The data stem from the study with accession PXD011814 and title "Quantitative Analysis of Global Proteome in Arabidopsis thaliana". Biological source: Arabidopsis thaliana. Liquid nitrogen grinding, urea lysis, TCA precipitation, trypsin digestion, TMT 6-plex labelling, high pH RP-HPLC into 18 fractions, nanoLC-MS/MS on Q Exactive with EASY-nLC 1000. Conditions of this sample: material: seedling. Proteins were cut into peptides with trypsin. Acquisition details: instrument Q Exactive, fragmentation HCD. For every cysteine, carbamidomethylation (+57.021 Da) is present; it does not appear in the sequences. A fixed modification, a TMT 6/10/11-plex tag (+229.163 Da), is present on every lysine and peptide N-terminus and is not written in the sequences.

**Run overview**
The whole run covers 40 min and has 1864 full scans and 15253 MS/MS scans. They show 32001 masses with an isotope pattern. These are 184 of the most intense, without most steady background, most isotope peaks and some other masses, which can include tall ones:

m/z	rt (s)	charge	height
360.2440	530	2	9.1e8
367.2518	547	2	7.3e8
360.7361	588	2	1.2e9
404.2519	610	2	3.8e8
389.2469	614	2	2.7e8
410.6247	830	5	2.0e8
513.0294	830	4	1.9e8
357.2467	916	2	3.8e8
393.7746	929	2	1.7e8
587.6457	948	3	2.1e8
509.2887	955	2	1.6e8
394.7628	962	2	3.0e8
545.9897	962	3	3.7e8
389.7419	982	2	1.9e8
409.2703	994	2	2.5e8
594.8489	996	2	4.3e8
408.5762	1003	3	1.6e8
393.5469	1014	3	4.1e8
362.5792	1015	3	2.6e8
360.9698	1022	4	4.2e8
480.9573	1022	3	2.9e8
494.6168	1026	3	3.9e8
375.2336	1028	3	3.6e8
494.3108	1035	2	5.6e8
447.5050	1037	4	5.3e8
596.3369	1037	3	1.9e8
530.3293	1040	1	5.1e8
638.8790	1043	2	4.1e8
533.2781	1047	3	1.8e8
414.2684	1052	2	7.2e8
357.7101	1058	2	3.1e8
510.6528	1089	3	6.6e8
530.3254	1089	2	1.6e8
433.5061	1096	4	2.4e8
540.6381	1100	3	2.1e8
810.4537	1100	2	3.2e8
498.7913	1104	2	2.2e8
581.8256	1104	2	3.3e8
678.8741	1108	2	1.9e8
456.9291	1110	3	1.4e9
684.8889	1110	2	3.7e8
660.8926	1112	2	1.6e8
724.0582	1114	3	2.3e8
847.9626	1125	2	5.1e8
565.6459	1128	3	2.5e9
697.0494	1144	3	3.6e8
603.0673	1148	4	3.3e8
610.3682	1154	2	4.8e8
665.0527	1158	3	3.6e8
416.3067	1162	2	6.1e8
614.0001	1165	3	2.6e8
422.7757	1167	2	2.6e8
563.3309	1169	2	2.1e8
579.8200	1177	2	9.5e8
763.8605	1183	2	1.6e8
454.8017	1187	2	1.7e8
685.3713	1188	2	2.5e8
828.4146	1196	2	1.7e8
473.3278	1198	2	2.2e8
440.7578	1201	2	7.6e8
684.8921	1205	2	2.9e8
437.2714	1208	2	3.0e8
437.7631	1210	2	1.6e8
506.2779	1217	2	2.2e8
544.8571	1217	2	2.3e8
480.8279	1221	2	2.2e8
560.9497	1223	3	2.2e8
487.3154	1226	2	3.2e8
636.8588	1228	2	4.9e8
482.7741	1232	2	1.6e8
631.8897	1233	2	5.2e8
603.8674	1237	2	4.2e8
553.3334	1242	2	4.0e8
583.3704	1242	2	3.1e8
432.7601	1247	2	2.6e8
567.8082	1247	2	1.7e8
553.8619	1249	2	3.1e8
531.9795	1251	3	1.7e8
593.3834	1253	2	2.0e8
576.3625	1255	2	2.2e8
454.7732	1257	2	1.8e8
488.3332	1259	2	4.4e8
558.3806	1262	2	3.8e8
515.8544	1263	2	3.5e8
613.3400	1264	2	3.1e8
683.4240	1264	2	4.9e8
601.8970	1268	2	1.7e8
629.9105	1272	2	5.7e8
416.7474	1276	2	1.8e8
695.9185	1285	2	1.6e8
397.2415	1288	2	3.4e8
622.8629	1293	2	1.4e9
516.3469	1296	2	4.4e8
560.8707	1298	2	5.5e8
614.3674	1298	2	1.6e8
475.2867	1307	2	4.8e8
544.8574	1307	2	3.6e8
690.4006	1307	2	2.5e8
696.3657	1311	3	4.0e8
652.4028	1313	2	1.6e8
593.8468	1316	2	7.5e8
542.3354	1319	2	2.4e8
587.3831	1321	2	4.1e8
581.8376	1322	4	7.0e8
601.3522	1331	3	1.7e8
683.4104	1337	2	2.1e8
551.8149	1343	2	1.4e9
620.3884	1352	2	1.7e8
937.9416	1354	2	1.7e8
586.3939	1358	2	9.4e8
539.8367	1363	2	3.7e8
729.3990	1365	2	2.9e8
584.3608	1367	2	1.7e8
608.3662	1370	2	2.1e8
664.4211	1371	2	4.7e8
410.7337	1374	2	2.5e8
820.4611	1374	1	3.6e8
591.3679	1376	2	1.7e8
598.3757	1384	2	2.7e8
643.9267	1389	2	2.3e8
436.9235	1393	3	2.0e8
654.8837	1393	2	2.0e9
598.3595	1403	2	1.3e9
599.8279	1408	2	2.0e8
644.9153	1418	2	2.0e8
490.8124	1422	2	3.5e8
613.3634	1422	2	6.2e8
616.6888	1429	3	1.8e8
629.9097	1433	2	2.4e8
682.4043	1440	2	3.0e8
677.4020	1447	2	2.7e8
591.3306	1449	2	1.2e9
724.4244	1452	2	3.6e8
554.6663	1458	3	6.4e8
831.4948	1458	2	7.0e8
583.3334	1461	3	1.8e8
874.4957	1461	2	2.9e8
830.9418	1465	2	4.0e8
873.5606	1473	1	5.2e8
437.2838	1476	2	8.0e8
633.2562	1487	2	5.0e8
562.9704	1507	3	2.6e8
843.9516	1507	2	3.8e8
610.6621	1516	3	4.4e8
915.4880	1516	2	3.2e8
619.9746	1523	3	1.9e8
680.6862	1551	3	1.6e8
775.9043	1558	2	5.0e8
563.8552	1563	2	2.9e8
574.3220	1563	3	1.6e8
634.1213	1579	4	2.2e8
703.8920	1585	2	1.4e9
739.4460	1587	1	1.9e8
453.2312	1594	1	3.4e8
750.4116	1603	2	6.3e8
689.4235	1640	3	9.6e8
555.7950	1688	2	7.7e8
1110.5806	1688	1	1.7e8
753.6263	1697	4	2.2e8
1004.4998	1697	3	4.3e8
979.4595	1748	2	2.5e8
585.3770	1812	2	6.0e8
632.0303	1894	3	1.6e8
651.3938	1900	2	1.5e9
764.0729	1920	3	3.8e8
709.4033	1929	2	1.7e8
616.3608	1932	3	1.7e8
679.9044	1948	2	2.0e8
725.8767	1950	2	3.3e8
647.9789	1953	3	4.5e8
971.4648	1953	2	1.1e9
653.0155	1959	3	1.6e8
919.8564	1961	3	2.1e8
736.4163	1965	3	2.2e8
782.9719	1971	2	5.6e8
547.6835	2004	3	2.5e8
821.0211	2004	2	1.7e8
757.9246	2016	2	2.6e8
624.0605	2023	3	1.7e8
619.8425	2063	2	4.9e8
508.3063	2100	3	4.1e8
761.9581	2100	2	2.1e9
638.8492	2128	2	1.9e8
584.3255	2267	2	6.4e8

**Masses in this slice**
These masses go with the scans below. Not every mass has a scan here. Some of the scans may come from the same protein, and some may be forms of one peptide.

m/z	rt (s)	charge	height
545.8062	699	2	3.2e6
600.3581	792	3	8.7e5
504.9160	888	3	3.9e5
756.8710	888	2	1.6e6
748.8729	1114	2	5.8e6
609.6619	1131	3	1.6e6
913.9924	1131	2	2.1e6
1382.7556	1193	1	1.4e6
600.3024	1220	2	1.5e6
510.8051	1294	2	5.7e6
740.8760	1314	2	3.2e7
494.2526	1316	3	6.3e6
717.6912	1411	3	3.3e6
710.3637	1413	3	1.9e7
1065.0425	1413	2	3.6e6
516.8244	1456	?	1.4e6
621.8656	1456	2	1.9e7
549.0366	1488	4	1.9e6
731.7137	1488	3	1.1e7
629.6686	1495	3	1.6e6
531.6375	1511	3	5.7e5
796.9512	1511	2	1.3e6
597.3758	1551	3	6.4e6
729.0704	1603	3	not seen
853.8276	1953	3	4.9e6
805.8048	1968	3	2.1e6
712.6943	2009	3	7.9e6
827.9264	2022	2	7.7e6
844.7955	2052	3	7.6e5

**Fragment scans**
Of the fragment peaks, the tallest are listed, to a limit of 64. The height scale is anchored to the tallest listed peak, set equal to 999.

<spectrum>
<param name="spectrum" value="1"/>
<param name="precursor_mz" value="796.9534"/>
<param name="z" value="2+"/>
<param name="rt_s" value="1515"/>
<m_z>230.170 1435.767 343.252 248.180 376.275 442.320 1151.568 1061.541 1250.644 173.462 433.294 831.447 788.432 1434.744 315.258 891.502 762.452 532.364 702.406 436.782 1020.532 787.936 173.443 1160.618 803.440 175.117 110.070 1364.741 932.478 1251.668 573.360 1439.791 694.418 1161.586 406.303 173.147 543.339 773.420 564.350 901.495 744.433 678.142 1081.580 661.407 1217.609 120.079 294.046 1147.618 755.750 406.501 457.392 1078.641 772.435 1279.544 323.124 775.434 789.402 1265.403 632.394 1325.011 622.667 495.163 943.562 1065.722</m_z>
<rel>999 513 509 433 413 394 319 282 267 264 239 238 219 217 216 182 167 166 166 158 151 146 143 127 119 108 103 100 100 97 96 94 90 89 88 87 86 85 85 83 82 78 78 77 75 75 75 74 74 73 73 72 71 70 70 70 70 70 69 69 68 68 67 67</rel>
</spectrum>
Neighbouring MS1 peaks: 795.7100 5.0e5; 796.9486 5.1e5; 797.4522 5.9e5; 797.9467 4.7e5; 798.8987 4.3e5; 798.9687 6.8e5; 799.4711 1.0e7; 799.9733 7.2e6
Annotated peaks: y1 +K at 376.275, y2 +G at 433.294, y3 +V at 532.364, y4 +E at 661.407, y5 +T at 762.452, y6 +E at 891.502, y7 +E at 1020.532, y8 +M at 1151.568, y9 +V at 1250.644, b1 +L at 343.252, b2 +V at 442.320, b3 +M at 573.360, b4 +E at 702.406, b5 +E at 831.447, b6 +T at 932.478, b7 +E at 1061.541, b8 +V at 1160.618, b9 +G at 1217.609, y5-H2O at 744.433, a1 at 315.258, precursor-H2O(2+) at 787.936, precursor-NH3(2+) at 788.432, intact tag at 230.170
Best hit: LVMEETEVGK
Assignment confidence: firm

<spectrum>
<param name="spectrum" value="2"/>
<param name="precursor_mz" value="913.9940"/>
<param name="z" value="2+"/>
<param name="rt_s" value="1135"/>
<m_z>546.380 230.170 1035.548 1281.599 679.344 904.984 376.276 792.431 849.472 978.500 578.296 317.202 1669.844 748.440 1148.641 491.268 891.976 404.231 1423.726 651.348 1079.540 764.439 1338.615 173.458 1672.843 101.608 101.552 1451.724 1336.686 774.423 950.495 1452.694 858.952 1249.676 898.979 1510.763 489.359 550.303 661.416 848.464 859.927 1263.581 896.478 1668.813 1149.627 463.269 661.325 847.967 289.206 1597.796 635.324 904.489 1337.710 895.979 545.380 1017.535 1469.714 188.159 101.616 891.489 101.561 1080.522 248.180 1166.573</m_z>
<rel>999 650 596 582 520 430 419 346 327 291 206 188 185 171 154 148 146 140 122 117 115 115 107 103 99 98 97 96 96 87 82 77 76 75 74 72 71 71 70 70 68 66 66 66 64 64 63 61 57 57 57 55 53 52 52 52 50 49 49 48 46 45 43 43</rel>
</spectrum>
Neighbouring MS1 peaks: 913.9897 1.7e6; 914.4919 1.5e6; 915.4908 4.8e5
Annotated peaks: y1 +K at 376.276, y2 +L at 489.359, y3 +G at 546.380, y4 +D at 661.416, y5 +S at 748.440, y6 +T at 849.472, y8 +GE at 1035.548, y9 +I at 1148.641, y10 +T at 1249.676, y12 +SS at 1423.726, y13 +S at 1510.763, b1 +S at 317.202, b2 +S at 404.231, b3 +S at 491.268, b4 +S at 578.296, b5 +T at 679.344, b6 +I at 792.431, b8 +GE at 978.500, b9 +T at 1079.540, b10 +S at 1166.573, b11 +D at 1281.599, b12 +G at 1338.615, b13 +L at 1451.724, y8-H2O at 1017.535, b5-H2O at 661.325, b6-H2O at 774.423, b11-H2O at 1263.581, a1 at 289.206, a3 at 463.269, a4 at 550.303, a5 at 651.348, a6 at 764.439, a8 at 950.495, precursor-H2O(2+) at 904.984, intact tag at 230.170
Best hit: SSSSTIGETSDGLK
Assignment confidence: firm

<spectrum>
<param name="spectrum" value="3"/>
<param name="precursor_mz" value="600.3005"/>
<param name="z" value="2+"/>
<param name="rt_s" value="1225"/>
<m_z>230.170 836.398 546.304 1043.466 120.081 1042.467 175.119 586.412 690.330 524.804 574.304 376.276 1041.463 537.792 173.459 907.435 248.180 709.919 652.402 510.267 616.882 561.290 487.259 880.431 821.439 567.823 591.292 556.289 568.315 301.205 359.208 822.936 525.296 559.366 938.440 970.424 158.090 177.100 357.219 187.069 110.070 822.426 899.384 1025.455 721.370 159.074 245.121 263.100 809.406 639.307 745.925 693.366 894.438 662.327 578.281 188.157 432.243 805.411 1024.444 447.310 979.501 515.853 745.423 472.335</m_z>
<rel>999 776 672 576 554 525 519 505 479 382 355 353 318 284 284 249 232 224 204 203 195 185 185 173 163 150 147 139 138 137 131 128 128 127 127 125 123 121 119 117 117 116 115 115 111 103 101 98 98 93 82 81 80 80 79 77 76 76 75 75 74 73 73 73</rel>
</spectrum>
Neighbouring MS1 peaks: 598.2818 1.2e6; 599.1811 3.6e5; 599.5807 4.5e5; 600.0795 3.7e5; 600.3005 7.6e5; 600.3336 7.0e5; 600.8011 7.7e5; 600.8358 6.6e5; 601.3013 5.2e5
Annotated peaks: y1 +R at 175.119, y4 +FTS at 510.267, y5 +E at 639.307, y7 +ME at 899.384, b1 +A at 301.205, b2 +M at 432.243, b3 +E at 561.290, b4 +E at 690.330, b6 +FT at 938.440, y1-NH3 at 158.090, y2-NH3 at 245.121, precursor-H2O(2+) at 591.292, immonium F at 120.081, intact tag at 230.170
Best hit: AMEEFTSR
Assignment confidence: firm
Probable second peptide in the scan: EQSFDAADADSSKPIK, charge 4, m/z 599.83; its peaks: y1 at 376.276, b3 at 574.304, y3 at 586.412, b4 at 721.370, b5 at 836.398, b6 at 907.435

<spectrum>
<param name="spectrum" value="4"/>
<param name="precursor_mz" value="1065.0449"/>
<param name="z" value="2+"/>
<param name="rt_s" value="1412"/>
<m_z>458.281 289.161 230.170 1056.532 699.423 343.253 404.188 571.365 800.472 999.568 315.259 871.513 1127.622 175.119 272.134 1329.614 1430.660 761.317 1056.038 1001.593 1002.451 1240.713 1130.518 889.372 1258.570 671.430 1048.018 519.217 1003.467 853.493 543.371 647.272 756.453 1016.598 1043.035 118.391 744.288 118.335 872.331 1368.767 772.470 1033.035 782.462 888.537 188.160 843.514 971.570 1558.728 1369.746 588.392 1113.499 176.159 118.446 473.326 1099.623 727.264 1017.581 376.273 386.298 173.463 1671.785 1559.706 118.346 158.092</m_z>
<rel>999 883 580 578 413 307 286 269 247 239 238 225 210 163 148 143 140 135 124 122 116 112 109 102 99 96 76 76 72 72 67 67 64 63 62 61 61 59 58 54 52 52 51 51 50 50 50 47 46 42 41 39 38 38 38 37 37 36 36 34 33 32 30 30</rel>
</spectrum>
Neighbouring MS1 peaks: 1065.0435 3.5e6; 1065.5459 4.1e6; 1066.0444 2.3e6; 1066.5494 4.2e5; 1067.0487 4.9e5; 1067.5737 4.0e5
Annotated peaks: y1 +R at 175.119, y2 +N at 289.161, y3 +D at 404.188, y4 +D at 519.217, y5 +Q at 647.272, y6 +N at 761.317, y7 +Q at 889.372, y8 +L at 1002.451, y9 +Q at 1130.518, y10 +Q at 1258.570, y11 +A at 1329.614, y12 +T at 1430.660, y13 +Q at 1558.728, b1 +I at 343.253, b2 +D at 458.281, b3 +L at 571.365, b4 +Q at 699.423, b5 +T at 800.472, b6 +A at 871.513, b7 +Q at 999.568, b8 +Q at 1127.622, b9 +L at 1240.713, b10 +Q at 1368.767, y1-NH3 at 158.092, y2-NH3 at 272.134, y6-NH3 at 744.288, y9-NH3 at 1113.499, b5-H2O at 782.462, b6-H2O at 853.493, a1 at 315.259, a3 at 543.371, a4 at 671.430, a6 at 843.514, a7 at 971.570, a8 at 1099.623, precursor-H2O(2+) at 1056.038, precursor-NH3(2+) at 1056.532, intact tag at 230.170
Best hit: IDLQTAQQLQNQDDNR
Assignment confidence: firm

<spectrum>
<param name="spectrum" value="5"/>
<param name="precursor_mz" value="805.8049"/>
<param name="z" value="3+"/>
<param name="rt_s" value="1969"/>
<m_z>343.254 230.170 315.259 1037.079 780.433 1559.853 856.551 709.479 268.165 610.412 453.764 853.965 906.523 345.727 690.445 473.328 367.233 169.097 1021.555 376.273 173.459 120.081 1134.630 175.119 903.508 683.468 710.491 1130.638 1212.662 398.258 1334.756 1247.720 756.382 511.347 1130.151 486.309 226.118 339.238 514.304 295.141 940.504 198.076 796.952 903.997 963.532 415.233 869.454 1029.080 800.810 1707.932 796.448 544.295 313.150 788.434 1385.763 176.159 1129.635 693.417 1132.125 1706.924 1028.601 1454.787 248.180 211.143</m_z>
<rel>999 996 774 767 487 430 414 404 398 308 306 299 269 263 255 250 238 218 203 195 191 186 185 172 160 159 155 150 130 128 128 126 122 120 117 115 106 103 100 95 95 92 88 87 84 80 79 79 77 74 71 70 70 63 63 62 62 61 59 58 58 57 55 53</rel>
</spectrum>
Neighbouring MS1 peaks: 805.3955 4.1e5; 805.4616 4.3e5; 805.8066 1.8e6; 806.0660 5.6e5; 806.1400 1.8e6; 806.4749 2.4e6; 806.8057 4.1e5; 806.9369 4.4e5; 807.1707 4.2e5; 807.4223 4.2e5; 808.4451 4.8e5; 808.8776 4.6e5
Annotated peaks: y1 +R at 175.119, y4 +ASK at 690.445, y4(2+) at 345.727, y6 +TD at 906.523, y6(2+) at 453.764, y7 +D at 1021.555, y8 +L at 1134.630, y9 +L at 1247.720, y10 +S at 1334.756, y12 +PQ at 1559.853, y12(2+) at 780.433, y13 +F at 1706.924, y13(2+) at 853.965, y14(2+) +V at 903.508, y17(2+) +PAV at 1037.079, b1 +I at 343.254, b3 +PA at 511.347, b4 +V at 610.412, b5 +V at 709.479, b6 +F at 856.551, b14-H2O at 1707.932, a1 at 315.259, int. PA at 169.097, int. PQ at 226.118, int. PAV at 268.165, int. PQS-H2O at 295.141, int. PQS at 313.150, int. PAVV at 367.233, int. PAVVF at 514.304, immonium F at 120.081, intact tag at 230.170
Best hit: IPAVVFPQSLLDTDASKR
Assignment confidence: firm

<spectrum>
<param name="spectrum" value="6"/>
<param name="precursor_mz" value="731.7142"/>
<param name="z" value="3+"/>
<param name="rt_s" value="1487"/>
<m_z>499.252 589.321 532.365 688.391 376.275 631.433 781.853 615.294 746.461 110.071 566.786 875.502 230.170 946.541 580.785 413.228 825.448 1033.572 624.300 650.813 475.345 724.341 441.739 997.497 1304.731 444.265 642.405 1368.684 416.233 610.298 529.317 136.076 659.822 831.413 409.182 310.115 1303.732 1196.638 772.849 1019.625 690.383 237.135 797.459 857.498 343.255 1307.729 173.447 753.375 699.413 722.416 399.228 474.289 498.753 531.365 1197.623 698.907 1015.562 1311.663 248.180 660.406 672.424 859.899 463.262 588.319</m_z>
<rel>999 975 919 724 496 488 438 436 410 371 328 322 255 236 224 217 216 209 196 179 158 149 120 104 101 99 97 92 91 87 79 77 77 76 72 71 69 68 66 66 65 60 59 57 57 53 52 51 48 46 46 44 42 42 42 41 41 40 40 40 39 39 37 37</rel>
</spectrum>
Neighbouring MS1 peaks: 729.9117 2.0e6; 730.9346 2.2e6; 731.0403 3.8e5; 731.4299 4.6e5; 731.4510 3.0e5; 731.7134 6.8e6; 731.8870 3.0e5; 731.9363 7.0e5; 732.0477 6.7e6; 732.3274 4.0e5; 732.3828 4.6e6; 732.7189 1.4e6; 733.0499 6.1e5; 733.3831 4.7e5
Annotated peaks: y1 +K at 376.275, y2 +V at 475.345, y3 +G at 532.365, y4 +V at 631.433, y5 +D at 746.461, y6 +E at 875.502, y7 +A at 946.541, y8 +S at 1033.572, y9 +Y at 1196.638, y10 +D at 1311.663, y11 +G at 1368.684, y12(2+) +H at 753.375, b1 +L at 343.255, b3 +MD at 589.321, b4 +V at 688.391, b5 +H at 825.448, b5(2+) at 413.228, b6(2+) +G at 441.739, b7 +D at 997.497, b7(2+) at 499.252, b8(2+) +Y at 580.785, b9(2+) +S at 624.300, b10(2+) +A at 659.822, b11(2+) +E at 724.341, b12(2+) +D at 781.853, b14(2+) +VG at 859.899, y6-H2O at 857.498, y8-H2O at 1015.562, b9-H2O(2+) at 615.294, b10-H2O(2+) at 650.813, b12-H2O(2+) at 772.849, a5 at 797.459, int. VH at 237.135, int. HGD at 310.115, int. DVHG at 409.182, immonium H at 110.071, immonium Y at 136.076, intact tag at 230.170
Best hit: LMDVHGDYSAEDVGVK
Assignment confidence: firm

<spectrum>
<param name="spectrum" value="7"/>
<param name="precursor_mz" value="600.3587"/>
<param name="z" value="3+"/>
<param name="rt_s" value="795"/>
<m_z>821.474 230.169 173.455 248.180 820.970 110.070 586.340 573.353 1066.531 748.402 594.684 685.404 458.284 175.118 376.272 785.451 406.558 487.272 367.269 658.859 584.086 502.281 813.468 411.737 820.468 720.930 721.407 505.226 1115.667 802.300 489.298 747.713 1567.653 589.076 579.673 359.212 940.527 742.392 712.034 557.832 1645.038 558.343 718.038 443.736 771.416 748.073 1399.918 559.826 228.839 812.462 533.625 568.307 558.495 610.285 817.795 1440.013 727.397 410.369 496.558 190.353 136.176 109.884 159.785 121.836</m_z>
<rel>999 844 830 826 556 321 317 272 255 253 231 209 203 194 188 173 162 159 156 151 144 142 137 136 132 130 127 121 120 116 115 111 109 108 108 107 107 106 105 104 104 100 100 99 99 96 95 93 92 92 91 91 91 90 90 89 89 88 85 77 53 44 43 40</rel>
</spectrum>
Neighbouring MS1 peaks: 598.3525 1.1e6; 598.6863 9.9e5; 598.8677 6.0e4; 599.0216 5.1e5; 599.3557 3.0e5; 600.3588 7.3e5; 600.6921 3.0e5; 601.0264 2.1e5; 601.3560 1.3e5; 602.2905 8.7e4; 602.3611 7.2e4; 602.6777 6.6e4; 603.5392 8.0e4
Annotated peaks: y1 +K at 376.272, y2(2+) +K at 367.269, y4(2+) +ED at 489.298, y5(2+) +H at 557.832, y8(2+) +QVV at 720.930, b1 +E at 359.212, b2 +Q at 487.272, b3 +V at 586.340, b4 +V at 685.404, b5(2+) +H at 411.737, b7 +ED at 1066.531, a3 at 558.343, precursor-NH3(3+) at 594.684, immonium H at 110.070, intact tag at 230.169
Best hit: EQVVHEDKK
Assignment confidence: firm

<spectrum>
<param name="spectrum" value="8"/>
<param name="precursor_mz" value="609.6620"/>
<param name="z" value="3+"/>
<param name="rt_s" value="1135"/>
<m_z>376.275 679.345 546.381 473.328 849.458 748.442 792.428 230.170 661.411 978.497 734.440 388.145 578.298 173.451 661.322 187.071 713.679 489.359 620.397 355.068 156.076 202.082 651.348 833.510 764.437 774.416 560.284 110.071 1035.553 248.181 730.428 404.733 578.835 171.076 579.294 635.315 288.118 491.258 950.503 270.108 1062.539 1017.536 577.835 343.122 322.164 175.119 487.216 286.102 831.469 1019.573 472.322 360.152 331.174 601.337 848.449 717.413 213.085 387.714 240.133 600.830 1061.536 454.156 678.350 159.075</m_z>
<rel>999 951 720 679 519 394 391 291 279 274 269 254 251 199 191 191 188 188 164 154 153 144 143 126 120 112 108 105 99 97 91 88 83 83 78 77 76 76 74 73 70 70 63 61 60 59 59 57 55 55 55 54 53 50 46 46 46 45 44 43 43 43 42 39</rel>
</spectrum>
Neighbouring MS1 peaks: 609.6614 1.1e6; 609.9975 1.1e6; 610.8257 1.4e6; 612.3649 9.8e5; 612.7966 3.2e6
The same neutral mass as scan 2, in a different charge state and at about the same time. The peaks in common include scan 2's b6, b8, y1, y2, y3, y4, y5 and y8.
Annotated peaks: y1 +K at 376.275, y2 +L at 489.359, y3 +G at 546.381, y4 +D at 661.411, y5 +S at 748.442, y8 +GET at 1035.553, b3 +SSS at 491.258, b4 +S at 578.298, b5 +T at 679.345, b6 +I at 792.428, b7 +G at 849.458, b8 +E at 978.497, y5-H2O at 730.428, y6-H2O at 831.469, y8-H2O at 1017.536, b4-H2O at 560.284, b6-H2O at 774.416, b9-H2O at 1061.536, a5 at 651.348, a6 at 764.437, a8 at 950.503, int. GE-CO at 159.075, int. GE at 187.071, int. GET-H2O at 270.108, int. GET at 288.118, intact tag at 230.170
Best hit: SSSSTIGETSDGLK
Assignment confidence: firm

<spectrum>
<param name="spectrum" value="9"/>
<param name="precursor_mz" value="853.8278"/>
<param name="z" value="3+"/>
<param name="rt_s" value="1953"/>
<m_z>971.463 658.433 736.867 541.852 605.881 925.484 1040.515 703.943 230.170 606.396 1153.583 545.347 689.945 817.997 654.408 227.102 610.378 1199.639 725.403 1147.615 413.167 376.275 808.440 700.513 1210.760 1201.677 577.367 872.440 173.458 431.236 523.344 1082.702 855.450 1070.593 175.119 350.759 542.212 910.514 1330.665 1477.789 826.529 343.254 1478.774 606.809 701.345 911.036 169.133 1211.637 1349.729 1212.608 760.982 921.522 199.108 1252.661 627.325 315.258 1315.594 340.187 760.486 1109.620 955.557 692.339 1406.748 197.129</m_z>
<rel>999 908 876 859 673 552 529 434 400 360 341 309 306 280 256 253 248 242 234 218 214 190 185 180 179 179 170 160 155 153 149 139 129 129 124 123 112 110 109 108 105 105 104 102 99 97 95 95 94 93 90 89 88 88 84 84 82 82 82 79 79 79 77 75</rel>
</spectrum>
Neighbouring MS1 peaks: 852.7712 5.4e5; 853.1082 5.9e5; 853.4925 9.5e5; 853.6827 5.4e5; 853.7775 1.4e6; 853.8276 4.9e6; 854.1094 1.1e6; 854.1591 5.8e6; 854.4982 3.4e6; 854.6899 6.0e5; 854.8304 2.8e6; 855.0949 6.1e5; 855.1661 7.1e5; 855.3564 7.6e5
Annotated peaks: y1 +R at 175.119, y5 at 627.325, y9 at 925.484, y10 +D at 1040.515, y12 +VI at 1252.661, y13 +P at 1349.729, y14 +G at 1406.748, y15 +A at 1477.789, b1 +L at 343.254, b2 +K at 700.513, b2(2+) at 350.759, b6 at 1082.702, b6(2+) at 541.852, b7(2+) +A at 577.367, b8 +G at 1210.760, b8(2+) at 605.881, b9(2+) +P at 654.408, b10(2+) +V at 703.943, b11(2+) +I at 760.486, b12(2+) +D at 817.997, a1 at 315.258, intact tag at 230.170, b11(2+) isotope at 760.982
Best hit: LKPIGDAGPVIDAGGIFAYAR
Assignment confidence: fair
Runners-up: LKPLGDAGPVIDAGGIFAYAR [speculative]

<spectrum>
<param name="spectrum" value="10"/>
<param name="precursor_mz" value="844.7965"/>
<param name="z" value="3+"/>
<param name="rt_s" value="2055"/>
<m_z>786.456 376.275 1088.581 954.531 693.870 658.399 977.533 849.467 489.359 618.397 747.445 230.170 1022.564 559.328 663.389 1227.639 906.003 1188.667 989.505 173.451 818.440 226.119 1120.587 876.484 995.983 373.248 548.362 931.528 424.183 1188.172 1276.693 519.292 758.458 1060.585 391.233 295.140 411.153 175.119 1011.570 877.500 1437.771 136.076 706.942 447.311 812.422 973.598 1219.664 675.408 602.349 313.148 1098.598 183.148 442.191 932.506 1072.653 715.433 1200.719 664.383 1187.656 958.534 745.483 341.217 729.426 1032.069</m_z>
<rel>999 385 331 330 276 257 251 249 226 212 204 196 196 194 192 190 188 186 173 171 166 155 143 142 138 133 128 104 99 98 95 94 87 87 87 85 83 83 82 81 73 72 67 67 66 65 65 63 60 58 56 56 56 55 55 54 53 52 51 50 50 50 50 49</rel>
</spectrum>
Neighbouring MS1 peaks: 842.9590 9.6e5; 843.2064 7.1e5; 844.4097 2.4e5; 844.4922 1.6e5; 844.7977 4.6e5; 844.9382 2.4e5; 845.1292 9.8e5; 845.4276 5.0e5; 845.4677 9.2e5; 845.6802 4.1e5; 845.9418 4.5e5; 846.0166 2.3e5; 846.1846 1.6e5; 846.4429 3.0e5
Annotated peaks: y1 +K at 376.275, y2 +A at 447.311, y3 +T at 548.362, y4 +N[Deamidated] at 663.389, y5 +W at 849.467, y18(2+) at 1022.564, b3 +VCL at 602.349, b4 +L at 715.433, b6 +GC at 932.506, b7 +G at 989.505, b8 +V at 1088.581, a8 at 1060.585, int. LGAV at 341.217, intact tag at 230.170
Best hit: VCLLGCGVPTGLGAVWN[Deamidated]TAK
Assignment confidence: firm

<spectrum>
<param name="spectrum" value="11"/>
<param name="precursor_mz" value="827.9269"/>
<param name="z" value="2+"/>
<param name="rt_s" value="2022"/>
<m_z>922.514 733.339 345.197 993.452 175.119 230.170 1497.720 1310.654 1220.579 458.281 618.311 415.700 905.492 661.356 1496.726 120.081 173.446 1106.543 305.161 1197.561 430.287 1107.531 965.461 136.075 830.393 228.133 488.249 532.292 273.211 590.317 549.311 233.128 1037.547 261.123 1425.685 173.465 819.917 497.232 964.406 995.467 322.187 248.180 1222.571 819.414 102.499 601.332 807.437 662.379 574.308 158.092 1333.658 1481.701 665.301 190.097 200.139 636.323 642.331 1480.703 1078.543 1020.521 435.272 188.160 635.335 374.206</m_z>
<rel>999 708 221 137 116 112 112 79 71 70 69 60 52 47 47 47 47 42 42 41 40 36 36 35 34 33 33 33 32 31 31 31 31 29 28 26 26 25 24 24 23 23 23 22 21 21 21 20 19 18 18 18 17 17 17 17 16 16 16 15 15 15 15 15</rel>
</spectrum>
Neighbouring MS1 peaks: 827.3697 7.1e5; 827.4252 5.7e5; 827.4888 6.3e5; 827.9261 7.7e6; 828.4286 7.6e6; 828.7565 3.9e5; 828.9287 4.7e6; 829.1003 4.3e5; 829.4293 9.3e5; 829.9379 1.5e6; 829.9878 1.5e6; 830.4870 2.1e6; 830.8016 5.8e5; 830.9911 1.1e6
Annotated peaks: y1 +R at 175.119, y2 +F at 322.187, y3 +L at 435.272, y4 +N at 549.311, y7 +PYL at 922.514, y8 +D at 1037.547, y9 +C at 1197.561, y10 +L at 1310.654, b1 +D at 345.197, b2 +L at 458.281, b3 +C at 618.311, b4 +D at 733.339, b5 +P at 830.393, b6 +Y at 993.452, b7 +L at 1106.543, b8 +N at 1220.579, b9 +L at 1333.658, y1-NH3 at 158.092, y2-NH3 at 305.161, y4-NH3 at 532.292, y7-NH3 at 905.492, y8-NH3 at 1020.521, a2 at 430.287, a3 at 590.317, a6 at 965.461, a7 at 1078.543, precursor-NH3(2+) at 819.414, int. LN-CO at 200.139, int. LN at 228.133, int. PY-CO at 233.128, int. PY at 261.123, int. PYL at 374.206, int. PYLN at 488.249, int. PYLNL at 601.332, immonium F at 120.081, immonium Y at 136.075, intact tag at 230.170, precursor-NH3(2+) isotope at 819.917
Best hit: DLCDPYLNLFR
Assignment confidence: firm

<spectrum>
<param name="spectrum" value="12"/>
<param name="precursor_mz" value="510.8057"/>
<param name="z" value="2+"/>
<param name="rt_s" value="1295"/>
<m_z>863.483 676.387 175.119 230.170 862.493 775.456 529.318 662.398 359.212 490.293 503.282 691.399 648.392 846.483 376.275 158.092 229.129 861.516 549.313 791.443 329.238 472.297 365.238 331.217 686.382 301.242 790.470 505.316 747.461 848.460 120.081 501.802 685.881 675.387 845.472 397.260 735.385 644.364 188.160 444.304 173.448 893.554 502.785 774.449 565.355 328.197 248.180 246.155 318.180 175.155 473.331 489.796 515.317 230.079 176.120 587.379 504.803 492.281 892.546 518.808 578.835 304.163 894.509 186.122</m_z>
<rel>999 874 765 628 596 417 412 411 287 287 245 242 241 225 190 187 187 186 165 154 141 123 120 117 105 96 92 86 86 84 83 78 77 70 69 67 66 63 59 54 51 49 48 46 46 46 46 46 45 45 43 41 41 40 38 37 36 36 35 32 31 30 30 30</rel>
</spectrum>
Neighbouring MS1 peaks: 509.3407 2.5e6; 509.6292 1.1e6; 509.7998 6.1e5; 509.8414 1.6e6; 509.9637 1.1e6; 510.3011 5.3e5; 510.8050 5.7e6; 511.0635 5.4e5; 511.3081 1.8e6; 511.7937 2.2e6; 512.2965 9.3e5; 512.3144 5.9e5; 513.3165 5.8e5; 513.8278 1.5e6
Annotated peaks: y1 +R at 175.119, y2 +A at 246.155, y5 +GFV at 549.313, y6 +I at 662.398, b1 +E at 359.212, b2 +I at 472.297, b3 +G at 529.318, b4 +F at 676.387, b5 +V at 775.456, b6 +A at 846.483, y1-NH3 at 158.092, y2-NH3 at 229.129, y3-NH3 at 328.197, a1 at 331.217, a2 at 444.304, a4 at 648.392, a5 at 747.461, precursor-H2O(2+) at 501.802, int. GFV at 304.163, int. IGF at 318.180, immonium F at 120.081, intact tag at 230.170, y1 isotope at 176.120
Best hit: EIGFVAR
Assignment confidence: fair

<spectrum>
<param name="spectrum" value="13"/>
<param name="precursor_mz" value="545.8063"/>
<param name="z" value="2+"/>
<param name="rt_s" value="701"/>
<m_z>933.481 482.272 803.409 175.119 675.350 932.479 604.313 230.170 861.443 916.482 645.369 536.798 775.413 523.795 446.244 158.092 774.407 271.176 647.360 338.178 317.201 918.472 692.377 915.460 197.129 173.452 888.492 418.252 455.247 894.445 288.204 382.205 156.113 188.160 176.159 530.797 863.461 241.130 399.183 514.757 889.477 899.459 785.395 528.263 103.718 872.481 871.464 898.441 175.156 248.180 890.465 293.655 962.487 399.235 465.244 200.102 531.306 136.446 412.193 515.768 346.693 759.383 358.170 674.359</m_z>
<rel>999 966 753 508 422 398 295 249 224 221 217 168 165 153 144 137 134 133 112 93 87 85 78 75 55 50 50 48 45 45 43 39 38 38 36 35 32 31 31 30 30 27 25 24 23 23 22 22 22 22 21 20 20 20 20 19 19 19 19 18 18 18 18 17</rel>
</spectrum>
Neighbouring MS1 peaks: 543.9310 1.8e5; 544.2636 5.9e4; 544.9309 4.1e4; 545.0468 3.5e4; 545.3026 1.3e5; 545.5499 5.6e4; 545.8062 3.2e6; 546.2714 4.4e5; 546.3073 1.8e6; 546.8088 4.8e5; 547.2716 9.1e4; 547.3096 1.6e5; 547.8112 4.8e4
Annotated peaks: y1 +R at 175.119, y2 +I at 288.204, y6 at 645.369, y7 +E at 774.407, b1 +S at 317.201, b2 +E at 446.244, b4 +TG at 604.313, b5 +A at 675.350, b6 +Q at 803.409, y1-NH3 at 158.092, y2-NH3 at 271.176, y3-NH3 at 399.235, b6-H2O at 785.395, b7-NH3 at 899.459, a2 at 418.252, a5 at 647.360, a6 at 775.413, precursor-H2O(2+) at 536.798, int. AQ at 200.102, int. TGAQ at 358.170, intact tag at 230.170
Best hit: SETGAQIR
Assignment confidence: firm

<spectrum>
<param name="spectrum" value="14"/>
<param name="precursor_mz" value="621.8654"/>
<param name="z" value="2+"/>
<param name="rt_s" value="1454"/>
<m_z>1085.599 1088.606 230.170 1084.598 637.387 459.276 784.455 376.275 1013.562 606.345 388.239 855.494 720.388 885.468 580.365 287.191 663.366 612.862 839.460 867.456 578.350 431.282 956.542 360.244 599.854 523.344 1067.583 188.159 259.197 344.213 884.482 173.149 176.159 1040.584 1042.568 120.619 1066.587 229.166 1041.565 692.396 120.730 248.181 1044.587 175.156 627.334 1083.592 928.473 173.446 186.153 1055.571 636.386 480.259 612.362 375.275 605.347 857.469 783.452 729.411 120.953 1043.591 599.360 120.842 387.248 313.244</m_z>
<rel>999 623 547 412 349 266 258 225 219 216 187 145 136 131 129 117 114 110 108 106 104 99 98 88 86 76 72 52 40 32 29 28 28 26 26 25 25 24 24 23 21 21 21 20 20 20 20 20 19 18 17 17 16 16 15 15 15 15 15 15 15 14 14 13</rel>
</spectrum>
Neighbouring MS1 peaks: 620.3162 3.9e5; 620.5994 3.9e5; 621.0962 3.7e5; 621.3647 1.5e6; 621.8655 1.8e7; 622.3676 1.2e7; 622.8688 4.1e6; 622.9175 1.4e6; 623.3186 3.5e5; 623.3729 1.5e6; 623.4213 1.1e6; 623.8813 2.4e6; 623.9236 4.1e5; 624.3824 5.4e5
Annotated peaks: y1 +K at 376.275, y2 +F at 523.344, y3 +G at 580.365, y4 +G at 637.387, y5 +F at 784.455, y6 +A at 855.494, y7 +T at 956.542, b1 +G at 287.191, b2 +T at 388.239, b3 +A at 459.276, b4 +F at 606.345, b5 +G at 663.366, b6 +G at 720.388, b7 +F at 867.456, a1 at 259.197, a2 at 360.244, a3 at 431.282, a4 at 578.350, a6 at 692.396, a7 at 839.460, precursor-H2O(2+) at 612.862, intact tag at 230.170
Best hit: GTAFGGFK
Assignment confidence: firm

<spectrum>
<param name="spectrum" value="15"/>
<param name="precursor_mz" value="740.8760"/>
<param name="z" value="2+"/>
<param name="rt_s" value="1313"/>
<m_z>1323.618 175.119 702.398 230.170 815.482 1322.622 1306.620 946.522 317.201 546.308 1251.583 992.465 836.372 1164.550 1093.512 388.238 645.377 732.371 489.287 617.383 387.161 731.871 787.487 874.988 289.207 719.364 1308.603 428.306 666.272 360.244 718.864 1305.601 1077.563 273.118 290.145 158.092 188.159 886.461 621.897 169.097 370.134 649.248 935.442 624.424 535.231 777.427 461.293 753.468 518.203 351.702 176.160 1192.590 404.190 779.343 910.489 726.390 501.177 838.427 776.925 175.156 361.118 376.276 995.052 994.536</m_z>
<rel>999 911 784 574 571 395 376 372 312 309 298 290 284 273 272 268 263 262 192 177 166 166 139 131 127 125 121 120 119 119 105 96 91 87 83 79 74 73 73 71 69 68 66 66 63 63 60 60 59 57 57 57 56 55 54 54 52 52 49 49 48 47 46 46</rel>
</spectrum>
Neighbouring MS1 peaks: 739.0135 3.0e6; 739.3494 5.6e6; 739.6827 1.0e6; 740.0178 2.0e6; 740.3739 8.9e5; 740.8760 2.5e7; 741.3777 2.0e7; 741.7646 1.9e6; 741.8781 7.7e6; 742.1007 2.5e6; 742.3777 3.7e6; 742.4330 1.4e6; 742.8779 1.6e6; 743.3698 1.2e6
Annotated peaks: y1 +R at 175.119, y2 +D at 290.145, y3 +N at 404.190, y4 +M at 535.231, y5 +M at 666.272, y7 +GI at 836.372, y8 +V at 935.442, y9 +G at 992.465, y10 +T at 1093.512, y11 +A at 1164.550, b1 +S at 317.201, b2 +A at 388.238, b3 +T at 489.287, b4 +G at 546.308, b5 +V at 645.377, b6 +G at 702.398, b7 +I at 815.482, b8 +M at 946.522, b9 +M at 1077.563, y1-NH3 at 158.092, y2-NH3 at 273.118, y3-NH3 at 387.161, y4-NH3 at 518.203, y5-NH3 at 649.248, a1 at 289.207, a2 at 360.244, a3 at 461.293, a5 at 617.383, a7 at 787.487, precursor-H2O(2+) at 731.871, int. MND at 361.118, intact tag at 230.170, precursor-H2O(2+) isotope at 732.371
Best hit: SATGVGIMMNDR
Assignment confidence: firm

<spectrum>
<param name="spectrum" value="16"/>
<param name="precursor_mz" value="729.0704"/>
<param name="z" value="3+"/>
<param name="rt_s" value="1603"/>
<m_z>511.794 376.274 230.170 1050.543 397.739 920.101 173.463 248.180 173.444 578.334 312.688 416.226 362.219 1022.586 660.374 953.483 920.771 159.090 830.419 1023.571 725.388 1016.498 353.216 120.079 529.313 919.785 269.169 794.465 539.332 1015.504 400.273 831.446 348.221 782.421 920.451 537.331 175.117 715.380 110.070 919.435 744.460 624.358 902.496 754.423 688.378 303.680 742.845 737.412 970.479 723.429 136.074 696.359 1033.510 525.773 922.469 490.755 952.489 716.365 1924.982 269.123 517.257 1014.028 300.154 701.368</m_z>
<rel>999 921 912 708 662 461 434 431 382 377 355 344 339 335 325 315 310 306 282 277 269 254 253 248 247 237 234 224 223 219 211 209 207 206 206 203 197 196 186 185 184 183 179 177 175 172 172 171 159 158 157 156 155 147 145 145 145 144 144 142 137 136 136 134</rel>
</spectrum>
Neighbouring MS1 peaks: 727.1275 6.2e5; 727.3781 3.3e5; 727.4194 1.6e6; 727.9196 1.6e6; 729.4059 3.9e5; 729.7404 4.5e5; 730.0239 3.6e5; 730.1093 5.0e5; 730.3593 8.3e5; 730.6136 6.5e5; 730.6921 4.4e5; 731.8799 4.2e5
Annotated peaks: y1 +K at 376.274, y3 +SD at 578.334, y4 +F at 725.388, y5 +G at 782.421, y7 +GN at 953.483, y8 +P at 1050.543, y8(2+) at 525.773, y11(2+) +IDL at 696.359, b2 +GI at 400.273, b3 +H at 537.331, b3(2+) at 269.169, b4 +S at 624.358, b4(2+) at 312.688, b5 +V at 723.429, b5(2+) at 362.219, b6 +A at 794.465, b6(2+) at 397.739, b8 +ID at 1022.586, b8(2+) at 511.794, y8-NH3 at 1033.510, y8-NH3(2+) at 517.257, b4-H2O(2+) at 303.680, b5-H2O(2+) at 353.216, int. PGN at 269.123, int. AID at 300.154, immonium H at 110.070, immonium F at 120.079, intact tag at 230.170
Best hit: GIHSVAIDLPGNGFSDK
Assignment confidence: firm

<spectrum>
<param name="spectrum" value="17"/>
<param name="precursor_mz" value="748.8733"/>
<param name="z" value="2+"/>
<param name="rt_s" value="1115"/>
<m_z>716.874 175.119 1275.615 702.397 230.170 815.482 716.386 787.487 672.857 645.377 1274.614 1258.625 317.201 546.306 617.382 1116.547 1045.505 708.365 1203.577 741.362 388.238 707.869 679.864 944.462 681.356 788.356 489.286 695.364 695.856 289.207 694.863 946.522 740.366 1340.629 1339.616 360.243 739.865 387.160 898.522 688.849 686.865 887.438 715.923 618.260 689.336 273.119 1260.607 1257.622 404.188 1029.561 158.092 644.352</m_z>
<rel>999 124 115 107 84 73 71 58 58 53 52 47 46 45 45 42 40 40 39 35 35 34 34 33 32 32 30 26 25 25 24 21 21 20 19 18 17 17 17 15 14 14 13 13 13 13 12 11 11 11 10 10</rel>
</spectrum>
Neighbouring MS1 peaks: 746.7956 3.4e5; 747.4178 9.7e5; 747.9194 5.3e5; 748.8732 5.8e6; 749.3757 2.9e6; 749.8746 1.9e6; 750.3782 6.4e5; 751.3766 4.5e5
Compared with scan 15, this peptide measures about 15.99 Da heavier. The peaks in common include scan 15's b3, b4, b5, b6, b7, b8, y1 and y3.
Annotated peaks: y1 +R at 175.119, y3 +ND at 404.188, b1 +S at 317.201, b2 +A at 388.238, b3 +T at 489.286, b4 +G at 546.306, b5 +V at 645.377, b6 +G at 702.397, b7 +I at 815.482, b8 +M at 946.522, y1-NH3 at 158.092, y2-NH3 at 273.119, y3-NH3 at 387.160, y8-CH4SO at 887.438, y9-CH4SO at 944.462, y10-CH4SO at 1045.505, y11-CH4SO at 1116.547, b9-CH4SO at 1029.561, b11-CH4SO at 1258.625, a1 at 289.207, a2 at 360.243, a5 at 617.382, a7 at 787.487, precursor-CH4SO(2+) at 716.874, precursor-H2O(2+) at 739.865, precursor-NH3(2+) at 740.366, intact tag at 230.170
Best hit: SATGVGIMM[Oxidation]NDR
Assignment confidence: good
Runners-up: SATGVGIM[Oxidation]MNDR [speculative]

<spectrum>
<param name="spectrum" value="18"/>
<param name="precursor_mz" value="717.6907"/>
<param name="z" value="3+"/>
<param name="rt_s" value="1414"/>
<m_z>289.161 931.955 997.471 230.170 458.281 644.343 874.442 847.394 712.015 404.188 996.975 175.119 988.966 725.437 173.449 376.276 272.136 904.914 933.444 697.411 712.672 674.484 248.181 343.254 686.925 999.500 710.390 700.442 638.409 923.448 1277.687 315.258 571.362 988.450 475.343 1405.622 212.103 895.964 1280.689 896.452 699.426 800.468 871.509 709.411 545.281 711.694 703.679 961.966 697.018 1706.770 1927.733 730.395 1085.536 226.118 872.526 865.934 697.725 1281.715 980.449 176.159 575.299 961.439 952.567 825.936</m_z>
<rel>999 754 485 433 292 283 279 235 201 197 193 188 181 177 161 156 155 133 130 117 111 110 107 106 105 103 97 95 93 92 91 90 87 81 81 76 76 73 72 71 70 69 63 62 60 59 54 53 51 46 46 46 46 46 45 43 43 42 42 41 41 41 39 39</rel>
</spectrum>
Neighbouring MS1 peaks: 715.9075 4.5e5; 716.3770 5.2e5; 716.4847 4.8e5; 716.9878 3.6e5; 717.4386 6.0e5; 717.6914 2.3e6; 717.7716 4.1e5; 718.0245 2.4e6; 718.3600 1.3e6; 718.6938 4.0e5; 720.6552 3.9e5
Against scan 4, the neutral mass is about 21.98 Da heavier. Recurring here: that scan's b2, b3, b4, b5, b6, y1, y2 and y3.
Annotated peaks: y1 +R at 175.119, y2 +N at 289.161, y3 +D at 404.188, y14(2+) at 847.394, y15(2+) +D at 904.914, b1 +I at 343.254, b2 +D at 458.281, b3 +L at 571.362, b4 +Q at 699.426, b5 +T at 800.468, b6 +A at 871.509, y2-NH3 at 272.136, a1 at 315.258, precursor-H2O(3+) at 711.694, precursor-NH3(3+) at 712.015, intact tag at 230.170
Best hit: IDLQTAQQLQNQDDNR + a sodium ion in place of a proton (+21.982 Da) (site open)
Assignment confidence: good

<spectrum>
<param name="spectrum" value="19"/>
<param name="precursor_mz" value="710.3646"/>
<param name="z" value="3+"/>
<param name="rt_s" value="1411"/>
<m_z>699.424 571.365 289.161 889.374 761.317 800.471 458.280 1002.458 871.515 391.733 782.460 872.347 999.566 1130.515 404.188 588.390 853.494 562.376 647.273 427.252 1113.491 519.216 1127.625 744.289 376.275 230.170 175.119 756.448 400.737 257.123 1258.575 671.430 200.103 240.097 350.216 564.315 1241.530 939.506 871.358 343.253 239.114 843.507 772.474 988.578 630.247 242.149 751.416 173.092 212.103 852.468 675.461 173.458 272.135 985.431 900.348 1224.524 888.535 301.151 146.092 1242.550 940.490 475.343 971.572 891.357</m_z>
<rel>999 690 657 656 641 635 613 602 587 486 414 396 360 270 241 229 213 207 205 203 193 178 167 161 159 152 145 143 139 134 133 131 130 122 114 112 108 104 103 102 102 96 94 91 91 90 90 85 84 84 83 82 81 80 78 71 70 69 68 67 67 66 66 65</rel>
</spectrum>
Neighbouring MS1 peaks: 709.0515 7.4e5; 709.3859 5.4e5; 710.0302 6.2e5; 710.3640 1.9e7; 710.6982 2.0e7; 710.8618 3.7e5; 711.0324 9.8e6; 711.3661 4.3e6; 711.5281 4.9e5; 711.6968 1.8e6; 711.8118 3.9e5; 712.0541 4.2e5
The same neutral mass as scan 4, at another charge and at about the same time. Shared peaks include that scan's y3, y4, y5, y6, y7, y8, y9 and y10.
Annotated peaks: y1 +R at 175.119, y2 +N at 289.161, y3 +D at 404.188, y4 +D at 519.216, y5 +Q at 647.273, y6 +N at 761.317, y7 +Q at 889.374, y8 +L at 1002.458, y9 +Q at 1130.515, y10 +Q at 1258.575, b1 +I at 343.253, b2 +D at 458.280, b3 +L at 571.365, b4 +Q at 699.424, b5 +T at 800.471, b6 +A at 871.515, b7 +Q at 999.566, b8 +Q at 1127.625, y2-NH3 at 272.135, y5-NH3 at 630.247, y6-NH3 at 744.289, y7-H2O at 871.358, y7-NH3 at 872.347, y8-NH3 at 985.431, y9-NH3 at 1113.491, b5-H2O at 782.460, b6-H2O at 853.494, a4 at 671.430, a5 at 772.474, a6 at 843.507, a7 at 971.572, int. TA at 173.092, int. AQ at 200.103, int. LQ at 242.149, int. QQ at 257.123, int. QTA at 301.151, intact tag at 230.170
Best hit: IDLQTAQQLQNQDDNR
Assignment confidence: firm

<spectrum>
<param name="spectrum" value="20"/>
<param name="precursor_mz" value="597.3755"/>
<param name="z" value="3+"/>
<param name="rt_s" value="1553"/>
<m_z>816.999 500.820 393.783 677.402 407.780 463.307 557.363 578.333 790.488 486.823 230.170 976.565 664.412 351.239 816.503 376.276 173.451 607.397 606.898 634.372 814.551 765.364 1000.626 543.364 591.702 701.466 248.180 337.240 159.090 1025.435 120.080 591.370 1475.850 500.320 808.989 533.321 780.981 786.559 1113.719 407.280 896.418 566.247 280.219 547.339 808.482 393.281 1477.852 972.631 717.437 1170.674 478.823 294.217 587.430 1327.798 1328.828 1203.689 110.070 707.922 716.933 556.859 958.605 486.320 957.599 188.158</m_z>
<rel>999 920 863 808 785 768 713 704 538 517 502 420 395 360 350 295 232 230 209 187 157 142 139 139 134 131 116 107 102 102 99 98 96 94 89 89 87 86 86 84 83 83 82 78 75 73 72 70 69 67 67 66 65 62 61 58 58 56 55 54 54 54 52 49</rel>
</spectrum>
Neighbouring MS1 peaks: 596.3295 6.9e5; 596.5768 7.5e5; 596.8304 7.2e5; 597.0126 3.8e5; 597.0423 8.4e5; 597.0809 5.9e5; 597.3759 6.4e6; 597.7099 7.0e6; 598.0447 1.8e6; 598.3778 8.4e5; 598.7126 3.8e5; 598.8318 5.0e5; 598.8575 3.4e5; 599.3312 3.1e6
Annotated peaks: y1 +K at 376.276, y2 +S at 463.307, y3 +D at 578.333, y4 +V at 677.402, y5 +L at 790.488, y6 +W at 976.565, y8 +NI at 1203.689, b1 +K at 587.430, b1(2+) at 294.217, b2 +N at 701.466, b2(2+) at 351.239, b3 +I at 814.551, b3(2+) at 407.780, b4 +W at 1000.626, b4(2+) at 500.820, b5 +L at 1113.719, b5(2+) at 557.363, b6(2+) +V at 606.898, b7(2+) +D at 664.412, b8(2+) +S at 707.922, a3 at 786.559, precursor-H2O(3+) at 591.370, precursor-NH3(3+) at 591.702, immonium W at 159.090, intact tag at 230.170, b6(2+) isotope at 607.397
Best hit: KNIWLVDSK
Assignment confidence: firm

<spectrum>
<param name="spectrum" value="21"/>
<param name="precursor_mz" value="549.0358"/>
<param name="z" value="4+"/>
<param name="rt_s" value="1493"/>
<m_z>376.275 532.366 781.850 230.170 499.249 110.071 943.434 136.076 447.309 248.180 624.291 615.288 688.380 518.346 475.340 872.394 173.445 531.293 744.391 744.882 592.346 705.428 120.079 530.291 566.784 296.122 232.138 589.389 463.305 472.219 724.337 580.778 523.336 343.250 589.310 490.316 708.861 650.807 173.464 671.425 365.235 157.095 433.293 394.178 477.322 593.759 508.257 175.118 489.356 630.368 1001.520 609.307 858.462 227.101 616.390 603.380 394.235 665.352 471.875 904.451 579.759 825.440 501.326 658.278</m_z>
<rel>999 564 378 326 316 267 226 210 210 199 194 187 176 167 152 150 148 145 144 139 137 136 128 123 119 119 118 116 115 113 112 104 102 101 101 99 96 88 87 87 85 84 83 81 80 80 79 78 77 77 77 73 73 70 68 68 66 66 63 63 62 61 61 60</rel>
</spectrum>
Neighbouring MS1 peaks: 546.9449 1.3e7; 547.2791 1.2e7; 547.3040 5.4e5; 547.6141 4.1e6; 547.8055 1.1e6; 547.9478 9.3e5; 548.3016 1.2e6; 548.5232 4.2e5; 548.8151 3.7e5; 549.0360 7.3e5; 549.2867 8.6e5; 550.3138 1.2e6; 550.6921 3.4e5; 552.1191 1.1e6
Same neutral mass as scan 6, in a different charge state and at about the same time. The peaks in common include scan 6's b7(2+), b8(2+), b9(2+), b11(2+), b12(2+), y1, y2 and y3.
Annotated peaks: y1 +K at 376.275, y2 +V at 475.340, y3 +G at 532.366, b1 +L at 343.250, b3 +MD at 589.310, b4 +V at 688.380, b5 +H at 825.440, b7(2+) +GD at 499.249, b8(2+) +Y at 580.778, b9(2+) +S at 624.291, b11(2+) +AE at 724.337, b12(2+) +D at 781.850, y6-NH3 at 858.462, b9-H2O(2+) at 615.288, b10-H2O(2+) at 650.807, int. VG at 157.095, immonium H at 110.071, immonium Y at 136.076
Best hit: LMDVHGDYSAEDVGVK
Assignment confidence: firm

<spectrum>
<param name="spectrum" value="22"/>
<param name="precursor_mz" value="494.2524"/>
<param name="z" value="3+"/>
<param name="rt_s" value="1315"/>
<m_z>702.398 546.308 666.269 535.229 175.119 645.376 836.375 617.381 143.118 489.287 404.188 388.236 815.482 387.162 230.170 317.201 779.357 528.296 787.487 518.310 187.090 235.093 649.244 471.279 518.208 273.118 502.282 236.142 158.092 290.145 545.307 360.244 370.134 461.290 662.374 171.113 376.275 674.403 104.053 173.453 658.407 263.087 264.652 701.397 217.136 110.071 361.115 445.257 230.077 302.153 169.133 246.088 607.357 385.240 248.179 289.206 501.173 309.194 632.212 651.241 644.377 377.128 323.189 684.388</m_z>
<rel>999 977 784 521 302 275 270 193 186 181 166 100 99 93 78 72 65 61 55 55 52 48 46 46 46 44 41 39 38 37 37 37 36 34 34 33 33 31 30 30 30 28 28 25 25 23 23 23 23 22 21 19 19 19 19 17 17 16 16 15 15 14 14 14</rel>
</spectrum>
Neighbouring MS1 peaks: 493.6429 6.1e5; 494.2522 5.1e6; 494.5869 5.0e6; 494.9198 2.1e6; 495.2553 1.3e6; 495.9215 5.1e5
Same neutral mass as scan 15, in a different charge state and at about the same time. Recurring here: scan 15's b6, b7, y1, y2, y3, y4, y5 and y7.
Annotated peaks: y1 +R at 175.119, y2 +D at 290.145, y3 +N at 404.188, y4 +M at 535.229, y5 +M at 666.269, y6 +I at 779.357, y7 +G at 836.375, b1 +S at 317.201, b2 +A at 388.236, b3 +T at 489.287, b4 +G at 546.308, b5 +V at 645.376, b6 +G at 702.398, b7 +I at 815.482, y1-NH3 at 158.092, y2-NH3 at 273.118, y3-NH3 at 387.162, y4-NH3 at 518.208, y5-NH3 at 649.244, b3-H2O at 471.279, b4-H2O at 528.296, b6-H2O at 684.388, a1 at 289.206, a2 at 360.244, a3 at 461.290, a4 at 518.310, a5 at 617.381, a6 at 674.403, a7 at 787.487, int. GI-CO at 143.118, int. GI at 171.113, int. ND at 230.077, int. MM-CO at 235.093, int. MN at 246.088, int. MM at 263.087, int. GIM at 302.153, int. MND at 361.115, int. MMN at 377.128, immonium M at 104.053, intact tag at 230.170
Best hit: SATGVGIMMNDR
Assignment confidence: firm

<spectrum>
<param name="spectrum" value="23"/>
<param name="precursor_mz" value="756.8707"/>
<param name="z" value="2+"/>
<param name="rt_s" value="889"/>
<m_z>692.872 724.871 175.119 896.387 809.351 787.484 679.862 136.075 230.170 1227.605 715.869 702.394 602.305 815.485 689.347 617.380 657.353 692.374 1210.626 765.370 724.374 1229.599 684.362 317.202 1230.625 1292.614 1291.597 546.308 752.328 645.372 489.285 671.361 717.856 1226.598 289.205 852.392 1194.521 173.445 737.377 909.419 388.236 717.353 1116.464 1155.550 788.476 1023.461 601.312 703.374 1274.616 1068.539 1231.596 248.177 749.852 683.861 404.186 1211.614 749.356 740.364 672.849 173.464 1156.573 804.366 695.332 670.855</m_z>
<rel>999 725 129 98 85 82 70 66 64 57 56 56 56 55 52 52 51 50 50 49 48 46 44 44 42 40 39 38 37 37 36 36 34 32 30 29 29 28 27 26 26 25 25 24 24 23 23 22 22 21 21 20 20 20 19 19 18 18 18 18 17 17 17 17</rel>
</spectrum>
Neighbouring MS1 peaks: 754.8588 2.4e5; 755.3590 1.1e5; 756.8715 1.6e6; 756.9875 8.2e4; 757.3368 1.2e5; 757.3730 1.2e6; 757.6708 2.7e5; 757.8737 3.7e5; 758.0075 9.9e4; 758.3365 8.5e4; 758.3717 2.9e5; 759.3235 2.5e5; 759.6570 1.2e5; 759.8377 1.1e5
Relative to scan 17, the neutral mass is about 15.99 Da heavier. Shared peaks include that scan's b2, b3, b4, b5, b6, b7, y1 and y3.
Annotated peaks: y1 +R at 175.119, y3 +ND at 404.186, b1 +S at 317.202, b2 +A at 388.236, b3 +T at 489.285, b4 +G at 546.308, b5 +V at 645.372, b6 +G at 702.394, b7 +I at 815.485, y7-CH4SO at 804.366, b11-CH4SO at 1274.616, a1 at 289.205, a5 at 617.380, a7 at 787.484, precursor-CH4SO(2+) at 724.871, intact tag at 230.170
Best hit: SATGVGIM[Oxidation]M[Oxidation]NDR
Assignment confidence: good

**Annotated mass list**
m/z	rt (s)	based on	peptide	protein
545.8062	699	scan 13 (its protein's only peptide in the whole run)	SETGAQIR	Uncharacterized protein F8M21_160 (Q9LXF5) (rests on one peptide)
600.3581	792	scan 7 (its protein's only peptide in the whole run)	EQVVHEDKK	PDP2 (rests on one peptide)
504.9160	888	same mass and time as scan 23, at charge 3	SATGVGIM[Oxidation]M[Oxidation]NDR	ADH2
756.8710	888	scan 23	SATGVGIM[Oxidation]M[Oxidation]NDR	ADH2
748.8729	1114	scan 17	SATGVGIMM[Oxidation]NDR (site uncertain)	ADH2
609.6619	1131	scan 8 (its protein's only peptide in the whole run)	SSSSTIGETSDGLK	hypothetical protein (A0A7G2EFF7) (rests on one peptide)
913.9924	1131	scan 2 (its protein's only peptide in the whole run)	SSSSTIGETSDGLK	hypothetical protein (A0A7G2EFF7) (rests on one peptide)
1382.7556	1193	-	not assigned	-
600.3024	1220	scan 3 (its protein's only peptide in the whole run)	AMEEFTSR	WIT1/2 N-terminal helical bundle domain-containing protein (A0A178VW20) (rests on one peptide)
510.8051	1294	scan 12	EIGFVAR (uncertain)	AXR4, if the peptide is right
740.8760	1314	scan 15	SATGVGIMMNDR	ADH2
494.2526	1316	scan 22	SATGVGIMMNDR	ADH2
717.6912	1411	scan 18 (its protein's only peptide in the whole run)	IDLQTAQQLQNQDDNR + a sodium ion in place of a proton (+21.982 Da) (site open)	CRA1 (rests on one peptide)
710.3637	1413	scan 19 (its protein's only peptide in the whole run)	IDLQTAQQLQNQDDNR	CRA1 (rests on one peptide)
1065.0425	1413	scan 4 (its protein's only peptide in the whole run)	IDLQTAQQLQNQDDNR	CRA1 (rests on one peptide)
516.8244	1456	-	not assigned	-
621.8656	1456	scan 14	GTAFGGFK	ADH2
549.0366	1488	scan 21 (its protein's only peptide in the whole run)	LMDVHGDYSAEDVGVK	RPS3AA (rests on one peptide)
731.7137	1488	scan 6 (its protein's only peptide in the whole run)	LMDVHGDYSAEDVGVK	RPS3AA (rests on one peptide)
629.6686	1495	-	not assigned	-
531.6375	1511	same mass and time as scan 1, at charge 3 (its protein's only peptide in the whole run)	LVMEETEVGK	UGT92A1 (rests on one peptide)
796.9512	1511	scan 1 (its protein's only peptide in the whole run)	LVMEETEVGK	UGT92A1 (rests on one peptide)
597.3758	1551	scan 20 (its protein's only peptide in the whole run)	KNIWLVDSK	NADP-ME4 (rests on one peptide)
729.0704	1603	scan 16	GIHSVAIDLPGNGFSDK	AXR4
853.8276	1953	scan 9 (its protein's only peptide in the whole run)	LKPIGDAGPVIDAGGIFAYAR (I or L uncertain)	SSU1 (or a close relative) (rests on one peptide)
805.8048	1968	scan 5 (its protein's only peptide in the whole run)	IPAVVFPQSLLDTDASKR	MUD21.12 (rests on one peptide)
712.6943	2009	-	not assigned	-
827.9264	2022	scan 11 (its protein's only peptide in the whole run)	DLCDPYLNLFR	YLMG1-1 (or a close relative) (rests on one peptide)
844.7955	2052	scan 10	VCLLGCGVPTGLGAVWN[Deamidated]TAK	ADH2

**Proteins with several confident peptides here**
- Scans 10, 14, 15, 17, 22 and 23: 3 peptides of Alcohol dehydrogenase class-3 (ADH2, Q96533). These scans cover residues 118-129, 172-191 and 319-326 of its 379 residues.